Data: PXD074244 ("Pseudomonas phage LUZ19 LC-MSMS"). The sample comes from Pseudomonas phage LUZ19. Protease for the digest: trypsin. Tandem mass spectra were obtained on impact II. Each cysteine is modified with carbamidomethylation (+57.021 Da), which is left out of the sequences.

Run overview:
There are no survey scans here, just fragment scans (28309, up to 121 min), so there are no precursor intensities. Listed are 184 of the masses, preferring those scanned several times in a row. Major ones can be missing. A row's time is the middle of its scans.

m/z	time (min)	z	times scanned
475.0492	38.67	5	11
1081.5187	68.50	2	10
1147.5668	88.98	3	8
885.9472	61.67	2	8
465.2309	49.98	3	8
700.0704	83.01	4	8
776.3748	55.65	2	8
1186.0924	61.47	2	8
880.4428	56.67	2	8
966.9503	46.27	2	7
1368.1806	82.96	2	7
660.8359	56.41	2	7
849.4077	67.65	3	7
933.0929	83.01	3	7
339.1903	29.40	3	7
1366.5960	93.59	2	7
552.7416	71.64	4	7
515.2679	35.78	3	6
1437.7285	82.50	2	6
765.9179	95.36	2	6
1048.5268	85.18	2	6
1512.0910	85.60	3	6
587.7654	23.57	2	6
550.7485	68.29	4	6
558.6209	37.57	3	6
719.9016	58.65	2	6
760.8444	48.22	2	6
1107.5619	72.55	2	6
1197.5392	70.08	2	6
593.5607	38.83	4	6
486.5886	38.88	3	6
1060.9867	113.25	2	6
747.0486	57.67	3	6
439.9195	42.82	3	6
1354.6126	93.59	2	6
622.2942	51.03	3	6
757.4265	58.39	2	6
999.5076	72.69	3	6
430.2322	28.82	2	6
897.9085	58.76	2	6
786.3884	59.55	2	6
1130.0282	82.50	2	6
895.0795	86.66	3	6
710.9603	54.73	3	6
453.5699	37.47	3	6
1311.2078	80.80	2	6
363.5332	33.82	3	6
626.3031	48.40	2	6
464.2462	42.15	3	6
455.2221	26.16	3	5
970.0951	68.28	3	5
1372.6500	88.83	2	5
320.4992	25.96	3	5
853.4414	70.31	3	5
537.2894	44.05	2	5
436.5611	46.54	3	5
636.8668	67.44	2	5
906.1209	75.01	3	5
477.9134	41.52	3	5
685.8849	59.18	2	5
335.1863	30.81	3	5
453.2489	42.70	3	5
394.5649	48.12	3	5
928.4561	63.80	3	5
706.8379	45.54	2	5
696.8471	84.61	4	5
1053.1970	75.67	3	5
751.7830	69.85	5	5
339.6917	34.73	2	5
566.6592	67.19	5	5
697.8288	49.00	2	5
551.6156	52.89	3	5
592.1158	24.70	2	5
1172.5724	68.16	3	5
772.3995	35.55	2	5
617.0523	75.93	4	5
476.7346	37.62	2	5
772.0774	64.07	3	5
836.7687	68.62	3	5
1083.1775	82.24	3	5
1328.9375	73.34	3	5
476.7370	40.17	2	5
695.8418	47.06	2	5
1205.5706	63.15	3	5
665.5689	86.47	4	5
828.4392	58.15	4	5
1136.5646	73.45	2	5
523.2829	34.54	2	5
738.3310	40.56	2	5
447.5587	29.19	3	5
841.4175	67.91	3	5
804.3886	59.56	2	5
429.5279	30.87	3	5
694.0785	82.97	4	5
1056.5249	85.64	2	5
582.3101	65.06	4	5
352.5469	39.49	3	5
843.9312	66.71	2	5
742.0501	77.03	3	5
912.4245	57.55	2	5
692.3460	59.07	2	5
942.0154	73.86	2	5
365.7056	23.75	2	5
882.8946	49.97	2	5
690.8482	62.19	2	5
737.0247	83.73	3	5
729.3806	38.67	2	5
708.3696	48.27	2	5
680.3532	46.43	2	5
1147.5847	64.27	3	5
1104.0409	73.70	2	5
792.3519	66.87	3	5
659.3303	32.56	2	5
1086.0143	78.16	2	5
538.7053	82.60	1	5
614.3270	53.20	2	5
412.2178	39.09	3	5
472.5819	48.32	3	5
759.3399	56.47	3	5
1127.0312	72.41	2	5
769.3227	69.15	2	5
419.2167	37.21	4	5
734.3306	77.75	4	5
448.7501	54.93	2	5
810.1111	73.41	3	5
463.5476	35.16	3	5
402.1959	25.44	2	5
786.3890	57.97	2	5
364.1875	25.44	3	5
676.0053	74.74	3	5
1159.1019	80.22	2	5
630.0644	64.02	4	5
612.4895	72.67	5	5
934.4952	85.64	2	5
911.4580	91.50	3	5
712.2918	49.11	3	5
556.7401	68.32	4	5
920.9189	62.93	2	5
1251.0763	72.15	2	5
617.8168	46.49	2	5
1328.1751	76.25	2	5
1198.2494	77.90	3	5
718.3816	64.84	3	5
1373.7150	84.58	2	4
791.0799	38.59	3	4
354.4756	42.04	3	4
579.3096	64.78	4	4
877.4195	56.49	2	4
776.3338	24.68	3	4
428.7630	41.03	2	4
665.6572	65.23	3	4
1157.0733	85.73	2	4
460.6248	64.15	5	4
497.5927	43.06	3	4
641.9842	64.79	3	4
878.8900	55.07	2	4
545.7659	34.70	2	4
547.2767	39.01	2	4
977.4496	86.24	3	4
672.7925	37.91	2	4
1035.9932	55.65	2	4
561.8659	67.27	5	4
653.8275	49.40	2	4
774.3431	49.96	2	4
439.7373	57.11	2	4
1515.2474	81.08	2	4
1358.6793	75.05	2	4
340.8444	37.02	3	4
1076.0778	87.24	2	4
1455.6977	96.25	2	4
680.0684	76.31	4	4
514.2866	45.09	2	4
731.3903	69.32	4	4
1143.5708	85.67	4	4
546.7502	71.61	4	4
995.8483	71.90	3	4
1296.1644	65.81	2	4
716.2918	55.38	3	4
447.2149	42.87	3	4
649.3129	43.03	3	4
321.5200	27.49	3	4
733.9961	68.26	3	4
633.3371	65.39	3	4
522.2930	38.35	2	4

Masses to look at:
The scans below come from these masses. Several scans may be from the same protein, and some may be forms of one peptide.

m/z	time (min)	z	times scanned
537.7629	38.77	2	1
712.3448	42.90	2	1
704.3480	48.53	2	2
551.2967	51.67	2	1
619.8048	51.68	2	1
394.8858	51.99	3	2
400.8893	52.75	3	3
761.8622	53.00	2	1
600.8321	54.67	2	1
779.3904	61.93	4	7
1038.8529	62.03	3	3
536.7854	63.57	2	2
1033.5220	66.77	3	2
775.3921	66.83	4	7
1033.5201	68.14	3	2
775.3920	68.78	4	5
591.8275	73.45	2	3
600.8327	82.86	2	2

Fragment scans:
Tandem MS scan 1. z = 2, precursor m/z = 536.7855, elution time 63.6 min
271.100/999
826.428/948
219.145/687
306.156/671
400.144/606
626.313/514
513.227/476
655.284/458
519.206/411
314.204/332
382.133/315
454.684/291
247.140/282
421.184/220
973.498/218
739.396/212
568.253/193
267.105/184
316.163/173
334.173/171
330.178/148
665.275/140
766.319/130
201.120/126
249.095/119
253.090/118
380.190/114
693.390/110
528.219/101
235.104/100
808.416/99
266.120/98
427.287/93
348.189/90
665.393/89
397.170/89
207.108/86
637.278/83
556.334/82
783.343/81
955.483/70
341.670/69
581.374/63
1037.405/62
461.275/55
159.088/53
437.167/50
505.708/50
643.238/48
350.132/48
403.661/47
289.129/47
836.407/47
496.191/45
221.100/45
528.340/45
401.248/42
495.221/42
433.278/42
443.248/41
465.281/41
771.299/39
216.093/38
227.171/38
Interpretation: VFSLLLEHD
Chance of being right: 99%
Not ruled out: none
Explained peaks: a2 (219.145) | b2 (247.140) | int EH-H2O (249.095) | y2-H2O (253.090) | int EH (267.105) | y2 (271.100) | int SLL (314.204) | b3-H2O (316.163) | int FSL-H2O (330.178) | b3 (334.173) | int FSL (348.189) | int LEH (380.190) | y3-H2O (382.133) | y3 (400.144) | int SLLL (427.287) | int FSLL (461.275) | y4-H2O (495.221) | y4 (513.227) | y5 (626.313) | y6 (739.396) | y7-H2O (808.416) | y7 (826.428) | y8-H2O (955.483) | y8 (973.498)

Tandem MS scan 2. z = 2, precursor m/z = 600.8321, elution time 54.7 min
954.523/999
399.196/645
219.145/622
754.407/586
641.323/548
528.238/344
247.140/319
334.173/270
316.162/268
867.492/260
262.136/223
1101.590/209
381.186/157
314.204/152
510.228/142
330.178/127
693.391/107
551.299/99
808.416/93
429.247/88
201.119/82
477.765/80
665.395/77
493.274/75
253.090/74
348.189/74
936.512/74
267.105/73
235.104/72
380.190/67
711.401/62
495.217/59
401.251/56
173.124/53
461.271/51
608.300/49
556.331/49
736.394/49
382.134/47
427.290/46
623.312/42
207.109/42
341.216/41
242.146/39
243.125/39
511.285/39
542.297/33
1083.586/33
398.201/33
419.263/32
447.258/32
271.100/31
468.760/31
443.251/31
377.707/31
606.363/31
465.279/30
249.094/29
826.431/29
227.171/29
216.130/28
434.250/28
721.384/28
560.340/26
Against scan 1, this peptide measures about 128.09 Da heavier. The peaks in common include scan 1's b2 and b3. Shifted by that mass: that scan's y2 to 399.196 (y3 here), y3 to 528.238 (y4 here), y4 to 641.323 (y5 here), y5 to 754.407 (y6 here), y6 to 867.492 (y7 here).
Interpretation: VFSLLLEHDK
Chance of being right: 99%
Not ruled out: none
Explained peaks: a2 (219.145) | b2 (247.140) | int HD (253.090) | y2 (262.136) | int SLL (314.204) | b3-H2O (316.162) | int FSL-H2O (330.178) | b3 (334.173) | int FSL (348.189) | y6 2+ (377.707) | int LEH (380.190) | y3-H2O (381.186) | int EHD (382.134) | y3 (399.196) | a4 (419.263) | int SLLL (427.290) | b4-H2O (429.247) | y7 2+ (434.250) | b4 (447.258) | int FSLL (461.271) | y8-H2O 2+ (468.760) | y8 2+ (477.765) | int LLEH (493.274) | int LEHD (495.217) | y4-H2O (510.228) | y4 (528.238) | y9-H2O 2+ (542.297) | y9 2+ (551.299) | b5 (560.340) | y5-H2O (623.312) | y5 (641.323) | y6-H2O (736.394) | y6 (754.407) | y7 (867.492) | y8-H2O (936.512) | y8 (954.523) | y9-H2O (1083.586) | y9 (1101.590)

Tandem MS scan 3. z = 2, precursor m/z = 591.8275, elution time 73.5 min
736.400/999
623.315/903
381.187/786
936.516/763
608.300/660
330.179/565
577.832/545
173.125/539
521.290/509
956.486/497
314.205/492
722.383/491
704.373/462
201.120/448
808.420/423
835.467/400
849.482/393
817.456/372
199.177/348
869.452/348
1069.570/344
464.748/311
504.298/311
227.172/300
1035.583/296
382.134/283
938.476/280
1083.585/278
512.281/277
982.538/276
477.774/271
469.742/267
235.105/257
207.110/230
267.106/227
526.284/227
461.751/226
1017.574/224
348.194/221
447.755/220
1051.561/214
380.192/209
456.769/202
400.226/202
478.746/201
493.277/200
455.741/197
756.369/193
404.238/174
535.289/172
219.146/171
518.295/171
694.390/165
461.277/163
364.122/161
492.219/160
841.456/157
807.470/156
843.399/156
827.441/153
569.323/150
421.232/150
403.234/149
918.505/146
Against scan 2, this peptide measures about 18.01 Da lighter. Moved by the same mass: scan 2's y3 to 381.187, y5 to 623.315, y6 to 736.400, y7 to 849.482, y8 to 936.516.
Interpretation: VFSLLLEHD[-18.0106]K
Chance of being right: 55%
Not ruled out: anything else, 45%
Explained peaks: int SLL (314.205) | int FSL-H2O (330.179) | int FSL (348.194) | int EHD[-18.0106] (364.122) | int LEH (380.192) | y3 (381.187) | int FSLL (461.277) | y4-H2O (492.219) | int LLEH (493.277) | y5 (623.315) | y6 (736.400) | y7 (849.482) | y8-H2O (918.505) | y8 (936.516) | y9 (1083.585)

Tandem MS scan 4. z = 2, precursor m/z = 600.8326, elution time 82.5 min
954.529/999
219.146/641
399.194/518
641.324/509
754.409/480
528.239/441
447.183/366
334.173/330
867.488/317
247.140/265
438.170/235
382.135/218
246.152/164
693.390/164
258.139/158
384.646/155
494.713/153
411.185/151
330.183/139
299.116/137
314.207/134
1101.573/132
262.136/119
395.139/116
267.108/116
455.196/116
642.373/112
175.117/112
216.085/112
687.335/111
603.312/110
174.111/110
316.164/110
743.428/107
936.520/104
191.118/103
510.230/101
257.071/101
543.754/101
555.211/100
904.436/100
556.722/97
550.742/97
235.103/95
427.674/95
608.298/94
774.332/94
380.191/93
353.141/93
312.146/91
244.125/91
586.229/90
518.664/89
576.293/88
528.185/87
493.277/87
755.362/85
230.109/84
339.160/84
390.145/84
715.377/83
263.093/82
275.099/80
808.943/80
Same precursor as scan 2, but 28 min later. Shared peaks include scan 2's y2, y3, y4, y5, y6, y7, y8 and y9.
Interpretation: VFSLLLEHDK
Chance of being right: 99%
Not ruled out: none
Explained peaks: a2 (219.146) | y2-H2O (244.125) | b2 (247.140) | y2 (262.136) | int EH (267.108) | int SLL (314.207) | b3-H2O (316.164) | b3 (334.173) | int LEH (380.191) | int EHD (382.135) | y3 (399.194) | y4-H2O (510.230) | y4 (528.239) | y5 (641.324) | y6 (754.409) | y7 (867.488) | y8-H2O (936.520) | y8 (954.529) | y9 (1101.573)

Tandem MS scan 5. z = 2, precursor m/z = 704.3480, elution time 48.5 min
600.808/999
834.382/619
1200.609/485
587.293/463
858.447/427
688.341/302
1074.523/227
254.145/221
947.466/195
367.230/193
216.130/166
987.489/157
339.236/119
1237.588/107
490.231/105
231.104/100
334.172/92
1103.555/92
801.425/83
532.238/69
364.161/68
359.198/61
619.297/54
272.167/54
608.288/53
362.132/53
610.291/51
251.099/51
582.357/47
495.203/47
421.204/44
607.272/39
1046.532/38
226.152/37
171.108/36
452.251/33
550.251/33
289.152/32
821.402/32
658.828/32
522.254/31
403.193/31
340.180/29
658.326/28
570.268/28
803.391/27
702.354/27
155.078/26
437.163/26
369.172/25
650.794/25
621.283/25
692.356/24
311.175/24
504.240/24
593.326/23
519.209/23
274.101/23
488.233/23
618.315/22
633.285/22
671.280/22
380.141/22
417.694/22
Interpretation: AVYSEGLTPMSPR
Chance of being right: 99%
Not ruled out: none
Explained peaks: y2 (272.167) | int SEG (274.101) | b3 (334.172) | y3 (359.198) | int YSE-H2O (362.132) | int YSE (380.141) | b4-H2O (403.193) | b4 (421.204) | int YSEG (437.163) | a5 (522.254) | b5-H2O (532.238) | b5 (550.251) | y5-NH3 (570.268) | y5 (587.293) | b6 (607.272) | y11-H2O 2+ (610.291) | y11 2+ (619.297) | y6 (688.341) | b7-H2O (702.354) | y7 (801.425) | b8-H2O (803.391) | b8 (821.402) | y8 (858.447) | y9 (987.489) | y10 (1074.523) | y11 (1237.588)

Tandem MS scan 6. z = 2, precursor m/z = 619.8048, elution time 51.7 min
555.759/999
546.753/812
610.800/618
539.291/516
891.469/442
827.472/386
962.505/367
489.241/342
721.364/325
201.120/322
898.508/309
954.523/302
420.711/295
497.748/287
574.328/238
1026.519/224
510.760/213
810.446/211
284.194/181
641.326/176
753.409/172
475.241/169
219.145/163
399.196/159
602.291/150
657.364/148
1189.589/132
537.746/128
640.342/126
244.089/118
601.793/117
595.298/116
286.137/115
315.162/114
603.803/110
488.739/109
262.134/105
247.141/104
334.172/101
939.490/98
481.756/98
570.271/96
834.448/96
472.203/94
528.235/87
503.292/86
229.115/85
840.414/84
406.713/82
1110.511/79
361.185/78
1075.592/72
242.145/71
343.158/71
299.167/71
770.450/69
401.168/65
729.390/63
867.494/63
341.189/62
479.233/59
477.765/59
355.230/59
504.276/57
Interpretation: no reliable match

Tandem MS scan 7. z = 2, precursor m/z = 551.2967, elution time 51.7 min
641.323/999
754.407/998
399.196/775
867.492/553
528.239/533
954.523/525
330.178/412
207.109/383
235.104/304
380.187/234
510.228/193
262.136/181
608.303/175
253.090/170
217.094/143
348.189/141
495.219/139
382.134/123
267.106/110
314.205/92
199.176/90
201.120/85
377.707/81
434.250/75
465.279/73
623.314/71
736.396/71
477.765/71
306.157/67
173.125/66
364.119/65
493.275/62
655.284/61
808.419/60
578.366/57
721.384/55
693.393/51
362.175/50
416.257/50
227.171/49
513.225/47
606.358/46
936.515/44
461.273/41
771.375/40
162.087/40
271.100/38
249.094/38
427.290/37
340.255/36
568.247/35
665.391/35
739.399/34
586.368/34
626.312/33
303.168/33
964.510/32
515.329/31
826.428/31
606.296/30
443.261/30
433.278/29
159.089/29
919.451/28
Relative to scan 2, the neutral mass is about 99.07 Da lighter. Shared peaks include that scan's y4, y5, y6, y6 2+, y7, y7 2+, y8 and y8 2+. Shifted by that mass: that scan's b3 to 235.104 (b2 here), b4 to 348.189 (b3 here), b5 to 461.273 (b4 here).
Interpretation: FSLLLEHDK
Chance of being right: 99%
Not ruled out: none
Explained peaks: a2 (207.109) | b2-H2O (217.094) | b2 (235.104) | y2 (262.136) | int EH (267.106) | int SLL (314.205) | b3-H2O (330.178) | b3 (348.189) | y6 2+ (377.707) | int EHD (382.134) | y3 (399.196) | int SLLL (427.290) | a4 (433.278) | y7 2+ (434.250) | b4-H2O (443.261) | b4 (461.273) | y8 2+ (477.765) | int LLEH (493.275) | int LEHD (495.219) | y4-H2O (510.228) | y4 (528.239) | y5-H2O (623.314) | y5 (641.323) | y6-H2O (736.396) | y6 (754.407) | y7 (867.492) | y8-H2O (936.515) | y8 (954.523)

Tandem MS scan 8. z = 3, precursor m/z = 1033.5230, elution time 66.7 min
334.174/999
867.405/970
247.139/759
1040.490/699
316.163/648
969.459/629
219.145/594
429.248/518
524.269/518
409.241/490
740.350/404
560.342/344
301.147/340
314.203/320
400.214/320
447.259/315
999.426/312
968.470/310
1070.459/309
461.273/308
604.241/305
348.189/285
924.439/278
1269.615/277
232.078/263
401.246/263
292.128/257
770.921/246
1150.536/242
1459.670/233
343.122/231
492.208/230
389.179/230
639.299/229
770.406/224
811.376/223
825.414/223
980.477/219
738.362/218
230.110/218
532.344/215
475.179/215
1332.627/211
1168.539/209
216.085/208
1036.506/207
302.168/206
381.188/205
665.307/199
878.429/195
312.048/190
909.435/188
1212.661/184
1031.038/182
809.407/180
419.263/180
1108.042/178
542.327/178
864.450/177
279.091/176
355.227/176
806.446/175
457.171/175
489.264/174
Compared with scan 2, the neutral mass is about 1897.90 Da heavier. The peaks in common include scan 2's b3, b4 and b5.
Interpretation: VFSLLLEHDKLMNVEYQATGATNDYVK
Chance of being right: 90%
Not ruled out: none
Explained peaks: a2 (219.145) | b3-H2O (316.163) | b3 (334.174) | int FSL (348.189) | int HDK (381.188) | y3 (409.241) | a4 (419.263) | b4-H2O (429.248) | b4 (447.259) | int FSLL (461.273) | int EYQA (492.208) | y4 (524.269) | a5 (532.344) | b5-H2O (542.327) | b5 (560.342) | b13 2+ (770.921) | y8 (867.405) | y9 (968.470) | b19-NH3 2+ (1108.042) | y11-NH3 (1150.536) | y13 (1459.670)

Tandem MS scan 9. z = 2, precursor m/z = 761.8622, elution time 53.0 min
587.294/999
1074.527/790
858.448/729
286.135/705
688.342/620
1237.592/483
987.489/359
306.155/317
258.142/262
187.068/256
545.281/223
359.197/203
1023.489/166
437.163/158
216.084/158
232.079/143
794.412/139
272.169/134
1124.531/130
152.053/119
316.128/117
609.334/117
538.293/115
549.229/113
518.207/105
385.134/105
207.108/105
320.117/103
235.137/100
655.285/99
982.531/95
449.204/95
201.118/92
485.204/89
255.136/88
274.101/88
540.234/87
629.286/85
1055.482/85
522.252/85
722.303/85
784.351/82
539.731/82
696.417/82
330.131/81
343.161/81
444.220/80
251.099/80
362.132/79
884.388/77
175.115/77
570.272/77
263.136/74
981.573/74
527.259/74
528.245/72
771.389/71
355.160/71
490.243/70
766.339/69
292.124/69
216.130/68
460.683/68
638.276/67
Compared with scan 5, the neutral mass is about 115.03 Da heavier. The peaks in common include that scan's y2, y3, y5, y6, y8, y9, y10 and y11. Shifted by that mass: scan 5's b3 to 449.204 (b4 here), b6 to 722.303 (b7 here).
Interpretation: DAVYSEGLTPMSPR
Chance of being right: 99%
Not ruled out: none
Explained peaks: b2 (187.068) | a3 (258.142) | int VY (263.136) | y2 (272.169) | int SEG (274.101) | b3 (286.135) | y3 (359.197) | int YSEG (437.163) | b4 (449.204) | y4 (490.243) | y5-NH3 (570.272) | y5 (587.294) | y6 (688.342) | b7 (722.303) | y8 (858.448) | y9 (987.489) | y10 (1074.527) | y11 (1237.592)

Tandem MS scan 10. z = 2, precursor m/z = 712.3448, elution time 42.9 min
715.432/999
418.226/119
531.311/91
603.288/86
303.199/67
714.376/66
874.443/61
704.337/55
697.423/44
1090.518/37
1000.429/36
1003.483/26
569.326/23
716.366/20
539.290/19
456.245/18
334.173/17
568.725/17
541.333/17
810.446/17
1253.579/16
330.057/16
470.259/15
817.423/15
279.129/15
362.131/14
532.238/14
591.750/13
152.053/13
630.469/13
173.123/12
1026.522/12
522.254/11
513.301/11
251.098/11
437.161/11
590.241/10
Against scan 5, this peptide measures about 15.99 Da heavier. The peaks in common include that scan's b3. Moved by the same mass: that scan's y5 to 603.288, y6 to 704.337, y7 to 817.423, y8 to 874.443, y9 to 1003.483.
Interpretation: AVYSEGLTPM[+15.9949]SPR
Chance of being right: 98%
Not ruled out: none
Explained peaks: b3 (334.173) | b5-H2O (532.238) | y5-CH4SO (539.290) | y5 (603.288) | y6 (704.337) | y8-CH4SO (810.446) | y7 (817.423) | y8 (874.443) | y9 (1003.483) | y10-CH4SO (1026.522) | y10 (1090.518) | y11 (1253.579)

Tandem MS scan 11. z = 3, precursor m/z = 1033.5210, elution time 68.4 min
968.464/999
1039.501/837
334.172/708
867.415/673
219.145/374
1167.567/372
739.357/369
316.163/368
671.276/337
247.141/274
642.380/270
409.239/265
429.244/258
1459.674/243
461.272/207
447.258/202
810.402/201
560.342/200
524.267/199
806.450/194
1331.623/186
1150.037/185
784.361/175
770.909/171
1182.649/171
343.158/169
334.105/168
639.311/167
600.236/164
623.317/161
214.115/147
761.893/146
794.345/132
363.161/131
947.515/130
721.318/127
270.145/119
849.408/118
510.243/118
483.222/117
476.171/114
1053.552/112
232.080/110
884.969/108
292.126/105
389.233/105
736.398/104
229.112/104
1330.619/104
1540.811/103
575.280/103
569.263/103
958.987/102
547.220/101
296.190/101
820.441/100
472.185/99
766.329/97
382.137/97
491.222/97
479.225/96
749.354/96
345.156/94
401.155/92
Same precursor as scan 8, but 2 min later. Recurring here: that scan's b4, b5, b13 2+, y3, y4, y8, y9 and y13.
Interpretation: VFSLLLEHDKLMNVEYQATGATNDYVK
Chance of being right: 99%
Not ruled out: none
Explained peaks: a2 (219.145) | b2 (247.141) | int YQ (292.126) | b3-H2O (316.163) | b3 (334.172) | int NVE (343.158) | int MNV (345.156) | int YQA (363.161) | y3 (409.239) | b4-H2O (429.244) | b4 (447.258) | int FSLL (461.272) | y4 (524.267) | b5 (560.342) | y11-H2O 2+ (575.280) | y13-H2O 2+ (721.318) | y6 (739.357) | b13-H2O 2+ (761.893) | b13 2+ (770.909) | y7 (810.402) | b14 2+ (820.441) | y8-H2O (849.408) | y8 (867.415) | b15 2+ (884.969) | y9 (968.464) | y10 (1039.501) | y11 (1167.567) | b10 (1182.649) | y12 (1330.619) | y13 (1459.674) | b13 (1540.811)

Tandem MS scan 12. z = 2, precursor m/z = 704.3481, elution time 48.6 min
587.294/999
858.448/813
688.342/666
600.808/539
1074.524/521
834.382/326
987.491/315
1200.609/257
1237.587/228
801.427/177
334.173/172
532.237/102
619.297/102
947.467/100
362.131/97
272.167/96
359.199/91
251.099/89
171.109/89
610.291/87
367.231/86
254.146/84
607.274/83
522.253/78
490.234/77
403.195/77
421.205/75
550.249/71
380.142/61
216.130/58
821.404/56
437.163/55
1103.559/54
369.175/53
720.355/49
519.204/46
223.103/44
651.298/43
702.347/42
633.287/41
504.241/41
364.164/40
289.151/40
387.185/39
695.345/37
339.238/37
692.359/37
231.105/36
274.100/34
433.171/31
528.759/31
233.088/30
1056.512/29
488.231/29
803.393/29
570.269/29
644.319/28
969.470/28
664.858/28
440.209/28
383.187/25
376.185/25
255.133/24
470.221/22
The same precursor as scan 5 and at about the same time. The peaks in common include that scan's y5, y6, y7, y8, y9, y10, y11 and y11 2+.
Interpretation: AVYSEGLTPMSPR
Chance of being right: 99%
Not ruled out: none
Explained peaks: int SEG (274.100) | b3 (334.173) | y3 (359.199) | int YSE-H2O (362.131) | int YSE (380.142) | int SEGL (387.185) | b4-H2O (403.195) | b4 (421.205) | int YSEG (437.163) | a5 (522.253) | y10-H2O 2+ (528.759) | b5-H2O (532.237) | b5 (550.249) | y5-NH3 (570.269) | y5 (587.294) | b6 (607.274) | y11-H2O 2+ (610.291) | y11 2+ (619.297) | y6 (688.342) | a7 (692.359) | precursor-H2O 2+ (695.345) | b7-H2O (702.347) | b7 (720.355) | y7 (801.427) | b8-H2O (803.393) | b8 (821.404) | y8 (858.448) | y9-H2O (969.470) | y9 (987.491) | y10-H2O (1056.512) | y10 (1074.524) | y11 (1237.587)

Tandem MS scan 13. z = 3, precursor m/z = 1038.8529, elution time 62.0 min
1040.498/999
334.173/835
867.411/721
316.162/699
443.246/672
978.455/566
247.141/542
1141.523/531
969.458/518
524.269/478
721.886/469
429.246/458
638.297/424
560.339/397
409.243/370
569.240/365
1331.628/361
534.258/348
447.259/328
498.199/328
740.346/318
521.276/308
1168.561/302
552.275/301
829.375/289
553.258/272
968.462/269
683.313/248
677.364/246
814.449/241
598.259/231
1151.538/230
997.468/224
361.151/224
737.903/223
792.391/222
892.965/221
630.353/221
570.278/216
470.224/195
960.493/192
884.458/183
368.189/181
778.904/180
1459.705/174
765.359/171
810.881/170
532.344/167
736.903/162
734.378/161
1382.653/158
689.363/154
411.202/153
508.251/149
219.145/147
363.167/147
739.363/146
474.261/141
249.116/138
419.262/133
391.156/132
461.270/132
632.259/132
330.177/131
Against scan 8, this peptide measures about 15.99 Da heavier. Recurring here: scan 8's b3, b4, b5, y3, y4, y8 and y9. Moved by the same mass, divided by the ion's charge: that scan's b13 2+ to 778.904.
Interpretation: VFSLLLEHDKLM[+15.9949]NVEYQATGATNDYVK
Chance of being right: 90%
Not ruled out: none
Explained peaks: a2 (219.145) | b2 (247.141) | b3-H2O (316.162) | b3 (334.173) | int M[+15.9949]NV (361.151) | int YQA (363.167) | y3 (409.243) | a4 (419.262) | b4-H2O (429.246) | b4 (447.259) | b8-H2O 2+ (461.270) | y4 (524.269) | a5 (532.344) | b5 (560.339) | b12 2+ (721.886) | y6 (739.363) | b13 2+ (778.904) | y7-H2O (792.391) | y8 (867.411) | b15-NH3 2+ (884.458) | b15 2+ (892.965) | y9 (968.462) | y24-NH3 2+ (1382.653)

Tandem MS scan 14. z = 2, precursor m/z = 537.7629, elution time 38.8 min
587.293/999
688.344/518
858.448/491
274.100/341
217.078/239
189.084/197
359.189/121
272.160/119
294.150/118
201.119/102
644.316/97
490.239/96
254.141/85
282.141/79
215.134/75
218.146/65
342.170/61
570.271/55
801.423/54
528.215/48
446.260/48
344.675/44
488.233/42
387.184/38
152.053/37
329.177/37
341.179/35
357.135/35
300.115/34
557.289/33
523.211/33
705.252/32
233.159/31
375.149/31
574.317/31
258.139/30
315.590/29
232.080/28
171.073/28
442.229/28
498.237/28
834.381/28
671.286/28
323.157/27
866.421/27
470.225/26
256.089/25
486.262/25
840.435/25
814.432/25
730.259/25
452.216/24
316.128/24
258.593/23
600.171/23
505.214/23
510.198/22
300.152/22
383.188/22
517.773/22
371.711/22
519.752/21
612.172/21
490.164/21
Relative to scan 5, this peptide measures about 333.17 Da lighter. The peaks in common include that scan's y5, y6, y7 and y8. Moved by the same mass: that scan's b5 to 217.078 (b2 here), b6 to 274.100 (b3 here), b8 to 488.233 (b5 here).
Interpretation: SEGLTPMSPR
Chance of being right: 99%
Not ruled out: none
Explained peaks: a2 (189.084) | b2 (217.078) | b3-H2O (256.089) | int GLT (272.160) | b3 (274.100) | int EGL-H2O (282.141) | y5 2+ (294.150) | int EGL (300.152) | int PMS (316.128) | y3-NH3 (342.170) | y6 2+ (344.675) | a4 (359.189) | b4 (387.184) | b5-H2O (470.225) | b5 (488.233) | y4 (490.239) | y5-NH3 (570.271) | y5 (587.293) | y6 (688.344) | y7 (801.423) | y8-H2O (840.435) | y8 (858.448)

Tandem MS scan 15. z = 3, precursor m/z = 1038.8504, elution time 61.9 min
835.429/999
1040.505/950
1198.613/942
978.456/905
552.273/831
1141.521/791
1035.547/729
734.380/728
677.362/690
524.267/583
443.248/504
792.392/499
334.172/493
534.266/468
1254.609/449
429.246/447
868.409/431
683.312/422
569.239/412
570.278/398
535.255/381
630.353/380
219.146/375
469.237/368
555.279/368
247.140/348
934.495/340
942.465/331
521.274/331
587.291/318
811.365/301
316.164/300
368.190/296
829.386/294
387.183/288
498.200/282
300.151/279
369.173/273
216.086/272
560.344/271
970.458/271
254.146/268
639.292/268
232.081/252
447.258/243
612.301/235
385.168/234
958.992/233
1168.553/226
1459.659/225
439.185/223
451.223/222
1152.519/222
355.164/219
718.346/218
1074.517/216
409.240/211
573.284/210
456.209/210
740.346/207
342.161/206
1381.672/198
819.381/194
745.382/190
The same precursor as scan 13 and at about the same time. Recurring here: that scan's b2, b3, b4, b5, y3 and y4.
Interpretation: VFSLLLEHDKLM[+15.9949]NVEYQATGATNDYVK
Chance of being right: 90%
Not ruled out: none
Explained peaks: a2 (219.146) | b2 (247.140) | b3-H2O (316.164) | b3 (334.172) | y3 (409.240) | b4-H2O (429.246) | b4 (447.258) | y4 (524.267) | b5 (560.344) | y7-H2O (792.392) | y13 (1459.659)

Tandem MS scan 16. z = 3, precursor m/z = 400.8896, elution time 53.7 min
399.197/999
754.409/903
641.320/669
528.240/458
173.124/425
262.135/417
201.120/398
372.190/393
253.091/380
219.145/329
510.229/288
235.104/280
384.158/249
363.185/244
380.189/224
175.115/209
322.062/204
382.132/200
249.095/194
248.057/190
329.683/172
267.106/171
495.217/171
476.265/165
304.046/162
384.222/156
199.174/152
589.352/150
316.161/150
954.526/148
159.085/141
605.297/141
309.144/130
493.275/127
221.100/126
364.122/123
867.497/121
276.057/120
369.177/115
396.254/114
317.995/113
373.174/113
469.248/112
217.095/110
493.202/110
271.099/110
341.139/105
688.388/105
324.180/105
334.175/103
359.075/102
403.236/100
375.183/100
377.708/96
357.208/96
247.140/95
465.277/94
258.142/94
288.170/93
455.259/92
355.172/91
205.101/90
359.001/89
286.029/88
Same neutral mass as scan 2, in a different charge state. Shared peaks include that scan's y2, y3, y4, y5, y6, y6 2+, y7 and y8.
Interpretation: VFSLLLEHDK
Chance of being right: 99%
Not ruled out: none
Explained peaks: b2 (247.140) | y2 (262.135) | b3-H2O (316.161) | b3 (334.175) | int EHD-H2O (364.122) | y6 2+ (377.708) | int LEH (380.189) | int EHD (382.132) | y3 (399.197) | y8-NH3 2+ (469.248) | int LLEH (493.275) | int LEHD (495.217) | y4-H2O (510.229) | y4 (528.240) | y5 (641.320) | y6 (754.409) | y7 (867.497) | y8 (954.526)

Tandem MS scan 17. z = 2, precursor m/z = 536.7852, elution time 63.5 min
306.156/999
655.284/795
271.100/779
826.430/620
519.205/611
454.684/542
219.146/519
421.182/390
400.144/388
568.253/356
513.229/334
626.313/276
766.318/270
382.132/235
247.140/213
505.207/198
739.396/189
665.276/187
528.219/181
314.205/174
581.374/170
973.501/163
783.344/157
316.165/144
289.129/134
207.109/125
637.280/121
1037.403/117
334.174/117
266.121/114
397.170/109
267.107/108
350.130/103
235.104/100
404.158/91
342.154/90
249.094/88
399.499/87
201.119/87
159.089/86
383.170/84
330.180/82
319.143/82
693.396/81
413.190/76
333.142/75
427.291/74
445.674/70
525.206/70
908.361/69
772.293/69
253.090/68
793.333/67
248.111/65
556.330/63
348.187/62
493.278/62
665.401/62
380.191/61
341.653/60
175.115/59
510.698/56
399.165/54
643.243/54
The same precursor as scan 1 and at about the same time. The peaks in common include scan 1's b3, y2, y3, y4, y5, y6, y7 and y8.
Interpretation: VFSLLLEHD
Chance of being right: 99%
Not ruled out: none
Explained peaks: a2 (219.146) | b2 (247.140) | y4-H2O 2+ (248.111) | y2-H2O (253.090) | y2 (271.100) | int SLL (314.205) | b3-H2O (316.165) | b3 (334.174) | int LEH (380.191) | y3-H2O (382.132) | y3 (400.144) | int SLLL (427.291) | int LLEH (493.278) | y4 (513.229) | y5 (626.313) | y6 (739.396) | y7 (826.430) | y8 (973.501)

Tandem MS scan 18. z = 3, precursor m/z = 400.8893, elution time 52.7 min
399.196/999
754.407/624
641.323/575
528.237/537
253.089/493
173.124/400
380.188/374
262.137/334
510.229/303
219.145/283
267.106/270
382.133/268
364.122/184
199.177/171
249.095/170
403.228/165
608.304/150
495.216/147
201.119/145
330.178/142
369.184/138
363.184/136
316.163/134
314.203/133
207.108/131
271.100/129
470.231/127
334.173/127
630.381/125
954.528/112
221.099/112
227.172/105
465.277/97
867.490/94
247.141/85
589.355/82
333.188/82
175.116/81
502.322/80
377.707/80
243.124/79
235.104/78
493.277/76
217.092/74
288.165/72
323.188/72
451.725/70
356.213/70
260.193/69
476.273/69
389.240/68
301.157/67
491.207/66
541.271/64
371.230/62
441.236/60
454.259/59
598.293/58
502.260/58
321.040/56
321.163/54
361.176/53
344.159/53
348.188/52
Same precursor as scan 16. Recurring here: scan 16's y2, y3, y4, y5, y6, y6 2+, y7 and y8.
Interpretation: VFSLLLEHDK
Chance of being right: 99%
Not ruled out: none
Explained peaks: a2 (219.145) | int LL (227.172) | int FS (235.104) | b2 (247.141) | int EH-H2O (249.095) | int HD (253.089) | y2 (262.137) | int EH (267.106) | int SLL (314.203) | b3-H2O (316.163) | y5 2+ (321.163) | int FSL-H2O (330.178) | b3 (334.173) | int FSL (348.188) | int LLE (356.213) | int EHD-H2O (364.122) | y6 2+ (377.707) | int LEH (380.188) | int EHD (382.133) | y3 (399.196) | int LLEH (493.277) | int LEHD (495.216) | y4-H2O (510.229) | y4 (528.237) | y5 (641.323) | y6 (754.407) | y7 (867.490) | y8 (954.528)

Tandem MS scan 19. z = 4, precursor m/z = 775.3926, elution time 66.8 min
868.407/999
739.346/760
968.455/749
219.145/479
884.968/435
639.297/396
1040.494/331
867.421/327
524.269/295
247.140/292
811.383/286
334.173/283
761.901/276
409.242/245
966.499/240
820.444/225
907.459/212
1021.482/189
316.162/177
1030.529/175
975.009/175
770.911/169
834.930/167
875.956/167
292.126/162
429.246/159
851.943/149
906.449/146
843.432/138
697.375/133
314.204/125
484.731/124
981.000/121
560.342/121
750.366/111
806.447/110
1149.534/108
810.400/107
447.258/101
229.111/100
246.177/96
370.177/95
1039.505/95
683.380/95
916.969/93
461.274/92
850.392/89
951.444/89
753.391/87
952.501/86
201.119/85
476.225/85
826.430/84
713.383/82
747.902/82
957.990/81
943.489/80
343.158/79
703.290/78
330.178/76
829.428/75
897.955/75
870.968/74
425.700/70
Same neutral mass as scan 11, at another charge, but 2 min earlier. The peaks in common include that scan's b14 2+, b15 2+, y3, y4, y7, y8, y9 and y10.
Interpretation: VFSLLLEHDKLMNVEYQATGATNDYVK
Chance of being right: 99%
Not ruled out: none
Explained peaks: a2 (219.145) | y2 (246.177) | b2 (247.140) | int YQ (292.126) | int SLL (314.204) | b3-H2O (316.162) | b3 (334.173) | int NVE (343.158) | y3 (409.242) | y8-NH3 2+ (425.700) | b4-H2O (429.246) | b4 (447.258) | int FSLL (461.274) | y9-NH3 2+ (476.225) | y9 2+ (484.731) | y4 (524.269) | b5 (560.342) | b13-H2O 2+ (761.901) | b13 2+ (770.911) | y7 (810.400) | b14 2+ (820.444) | y8-NH3 (850.392) | y8 (867.421) | b15-H2O 2+ (875.956) | b15 2+ (884.968) | y9-NH3 (951.444) | b16-NH3 2+ (957.990) | b16 2+ (966.499) | y9 (968.455) | y10-H2O (1021.482) | b17 2+ (1030.529) | y10 (1039.505) | y11-H2O (1149.534)

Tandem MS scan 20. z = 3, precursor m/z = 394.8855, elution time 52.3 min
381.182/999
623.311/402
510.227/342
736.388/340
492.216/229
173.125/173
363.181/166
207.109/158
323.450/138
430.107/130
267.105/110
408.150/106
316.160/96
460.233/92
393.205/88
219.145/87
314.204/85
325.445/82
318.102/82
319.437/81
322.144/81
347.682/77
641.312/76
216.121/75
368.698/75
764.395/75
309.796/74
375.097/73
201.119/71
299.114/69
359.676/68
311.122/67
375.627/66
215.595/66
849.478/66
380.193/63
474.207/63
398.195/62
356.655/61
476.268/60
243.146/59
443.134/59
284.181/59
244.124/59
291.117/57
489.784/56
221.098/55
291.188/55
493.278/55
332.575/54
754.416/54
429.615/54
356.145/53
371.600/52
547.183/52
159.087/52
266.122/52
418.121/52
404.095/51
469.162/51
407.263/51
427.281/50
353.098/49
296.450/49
Relative to scan 18, the neutral mass is about 18.01 Da lighter. Shifted by that mass: scan 18's y2 to 244.124, y3 to 381.182, y4 to 510.227, y5 to 623.311, y6 to 736.388.
Interpretation: VFSLLLEHD[-18.0106]K
Chance of being right: 85%
Not ruled out: anything else, 15%
Explained peaks: int SL-CO (173.125) | int SL (201.119) | a2 (219.145) | y2 (244.124) | int EH (267.105) | int SLL (314.204) | b3-H2O (316.160) | y3-H2O (363.181) | y6 2+ (368.698) | y3 (381.182) | y4-H2O (492.216) | y4 (510.227) | y5 (623.311) | y6 (736.388) | y7 (849.478)

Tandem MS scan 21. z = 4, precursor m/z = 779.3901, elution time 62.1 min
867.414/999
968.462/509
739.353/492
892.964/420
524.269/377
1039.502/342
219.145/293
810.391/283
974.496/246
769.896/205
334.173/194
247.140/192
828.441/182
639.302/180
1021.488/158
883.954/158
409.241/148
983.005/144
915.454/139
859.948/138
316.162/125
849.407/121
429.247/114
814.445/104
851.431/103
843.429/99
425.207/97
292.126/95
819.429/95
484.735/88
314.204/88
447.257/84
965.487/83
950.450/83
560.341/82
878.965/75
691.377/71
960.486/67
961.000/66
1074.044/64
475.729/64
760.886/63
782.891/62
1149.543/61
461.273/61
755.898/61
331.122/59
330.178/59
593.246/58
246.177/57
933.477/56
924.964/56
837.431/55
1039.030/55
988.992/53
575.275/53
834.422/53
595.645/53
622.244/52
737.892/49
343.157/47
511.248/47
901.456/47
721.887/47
Same neutral mass as scan 15, in a different charge state and at about the same time. Recurring here: that scan's b2, b3, b4, b5, y3 and y4.
Interpretation: VFSLLLEHDKLM[+15.9949]NVEYQATGATNDYVK
Chance of being right: 98%
Not ruled out: none
Explained peaks: a2 (219.145) | y2 (246.177) | b2 (247.140) | int YQ (292.126) | int SLL (314.204) | b3-H2O (316.162) | int TND (331.122) | b3 (334.173) | int NVE (343.157) | y3 (409.241) | y8-H2O 2+ (425.207) | b4-H2O (429.247) | b4 (447.257) | int FSLL (461.273) | y9-H2O 2+ (475.729) | y9 2+ (484.735) | y10-H2O 2+ (511.248) | y4 (524.269) | b5 (560.341) | y11-H2O 2+ (575.275) | b15 3+ (595.645) | b12 2+ (721.887) | y6 (739.353) | b13-H2O 2+ (769.896) | y7 (810.391) | b14-H2O 2+ (819.429) | b14 2+ (828.441) | y8-H2O (849.407) | y8 (867.414) | b15-H2O 2+ (883.954) | b15 2+ (892.964) | y9-H2O (950.450) | b16-H2O 2+ (965.487) | y9 (968.462) | b16 2+ (974.496) | y10-H2O (1021.488) | y10 (1039.502) | b18 2+ (1074.044) | y11-H2O (1149.543)

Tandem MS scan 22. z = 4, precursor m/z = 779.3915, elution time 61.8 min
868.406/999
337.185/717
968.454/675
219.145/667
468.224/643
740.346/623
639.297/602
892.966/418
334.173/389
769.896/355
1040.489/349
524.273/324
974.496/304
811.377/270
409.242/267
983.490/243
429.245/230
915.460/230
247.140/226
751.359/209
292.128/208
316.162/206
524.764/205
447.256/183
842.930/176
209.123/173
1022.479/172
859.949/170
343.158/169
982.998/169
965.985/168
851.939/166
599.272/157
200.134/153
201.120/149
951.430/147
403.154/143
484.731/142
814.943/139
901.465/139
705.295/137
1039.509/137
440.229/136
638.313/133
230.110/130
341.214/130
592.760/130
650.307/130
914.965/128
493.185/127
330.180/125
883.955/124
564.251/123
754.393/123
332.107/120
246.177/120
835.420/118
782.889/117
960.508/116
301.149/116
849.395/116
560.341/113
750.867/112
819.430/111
Same neutral mass as scan 13, in a different charge state and at about the same time. Recurring here: that scan's b2, b3, b4, b5, b15 2+, y3, y4 and y9.
Interpretation: VFSLLLEHDKLM[+15.9949]NVEYQATGATNDYVK
Chance of being right: 90%
Not ruled out: none
Explained peaks: a2 (219.145) | int ATG (230.110) | y2 (246.177) | b2 (247.140) | int QAT (301.149) | b3-H2O (316.162) | b3 (334.173) | int NVE (343.158) | y3 (409.242) | b4-H2O (429.245) | b4 (447.256) | y9 2+ (484.731) | y4 (524.273) | b5 (560.341) | y5 (638.313) | b13-H2O 2+ (769.896) | b14-H2O 2+ (819.430) | y8-H2O (849.395) | b15-H2O 2+ (883.955) | b15 2+ (892.966) | y9-NH3 (951.430) | b16-NH3 2+ (965.985) | y9 (968.454) | b16 2+ (974.496) | y10-NH3 (1022.479) | y10 (1039.509)

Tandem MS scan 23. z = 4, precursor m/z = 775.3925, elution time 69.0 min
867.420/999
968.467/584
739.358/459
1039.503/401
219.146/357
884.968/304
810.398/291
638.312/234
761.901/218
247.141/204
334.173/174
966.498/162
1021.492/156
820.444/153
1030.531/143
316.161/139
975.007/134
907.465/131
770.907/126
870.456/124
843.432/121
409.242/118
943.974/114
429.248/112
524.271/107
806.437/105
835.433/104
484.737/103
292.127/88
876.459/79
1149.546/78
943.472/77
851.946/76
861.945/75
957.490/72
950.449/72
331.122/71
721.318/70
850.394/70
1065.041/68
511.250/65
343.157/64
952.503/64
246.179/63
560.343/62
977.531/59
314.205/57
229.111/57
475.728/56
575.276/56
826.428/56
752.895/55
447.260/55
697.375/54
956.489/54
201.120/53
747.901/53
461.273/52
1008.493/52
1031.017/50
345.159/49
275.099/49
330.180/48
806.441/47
Same neutral mass as scan 11, at another charge. Shared peaks include scan 11's b15 2+, y3, y4, y6, y7, y8, y9 and y10.
Interpretation: VFSLLLEHDKLMNVEYQATGATNDYVK
Chance of being right: 99%
Not ruled out: none
Explained peaks: a2 (219.146) | y2 (246.179) | b2 (247.141) | int YQ (292.127) | int SLL (314.205) | b3-H2O (316.161) | int TND (331.122) | b3 (334.173) | int MNV (345.159) | y3 (409.242) | b4-H2O (429.248) | b4 (447.260) | int FSLL (461.273) | y9-H2O 2+ (475.728) | y9 2+ (484.737) | y10-H2O 2+ (511.250) | y4 (524.271) | b5 (560.343) | y11-H2O 2+ (575.276) | y5 (638.312) | y6 (739.358) | b13-H2O 2+ (761.901) | b13 2+ (770.907) | y7 (810.398) | b14 2+ (820.444) | y8-NH3 (850.394) | y8 (867.420) | b15-NH3 2+ (876.459) | b15 2+ (884.968) | y9-H2O (950.449) | b16-H2O 2+ (957.490) | b16 2+ (966.498) | y9 (968.467) | y10-H2O (1021.492) | b17 2+ (1030.531) | y10 (1039.503) | y11-H2O (1149.546)

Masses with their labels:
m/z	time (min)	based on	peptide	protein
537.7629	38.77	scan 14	SEGLTPMSPR	gp32
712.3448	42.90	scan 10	AVYSEGLTPM[+15.9949]SPR	gp32
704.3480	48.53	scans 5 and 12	AVYSEGLTPMSPR	gp32
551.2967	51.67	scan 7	FSLLLEHDK	gp32
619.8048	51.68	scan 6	no label	-
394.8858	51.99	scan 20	VFSLLLEHD[-18.0106]K	gp32
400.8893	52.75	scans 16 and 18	VFSLLLEHDK	gp32
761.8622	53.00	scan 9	DAVYSEGLTPMSPR	gp32
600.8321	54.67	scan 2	VFSLLLEHDK	gp32
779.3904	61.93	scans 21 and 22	VFSLLLEHDKLM[+15.9949]NVEYQATGATNDYVK	gp32
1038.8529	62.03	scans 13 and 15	VFSLLLEHDKLM[+15.9949]NVEYQATGATNDYVK	gp32
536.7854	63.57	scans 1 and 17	VFSLLLEHD	gp32
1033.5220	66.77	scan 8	VFSLLLEHDKLMNVEYQATGATNDYVK	gp32
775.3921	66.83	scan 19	VFSLLLEHDKLMNVEYQATGATNDYVK	gp32
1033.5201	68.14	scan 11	VFSLLLEHDKLMNVEYQATGATNDYVK	gp32
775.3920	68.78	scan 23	VFSLLLEHDKLMNVEYQATGATNDYVK	gp32
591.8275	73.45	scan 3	VFSLLLEHD[-18.0106]K (uncertain)	gp32, if the peptide is right
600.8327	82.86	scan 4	VFSLLLEHDK	gp32

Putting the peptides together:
- Scans 1, 2, 4, 5, 7, 8, 9, 10, 11, 12, 13, 14, 15, 16, 17, 18, 19, 20, 21, 22 and 23: 7 peptides of Major capsid protein (gp32, A9J7B7). These scans cover residues 190-230 of its 335 residues. Scan 3 may belong here too.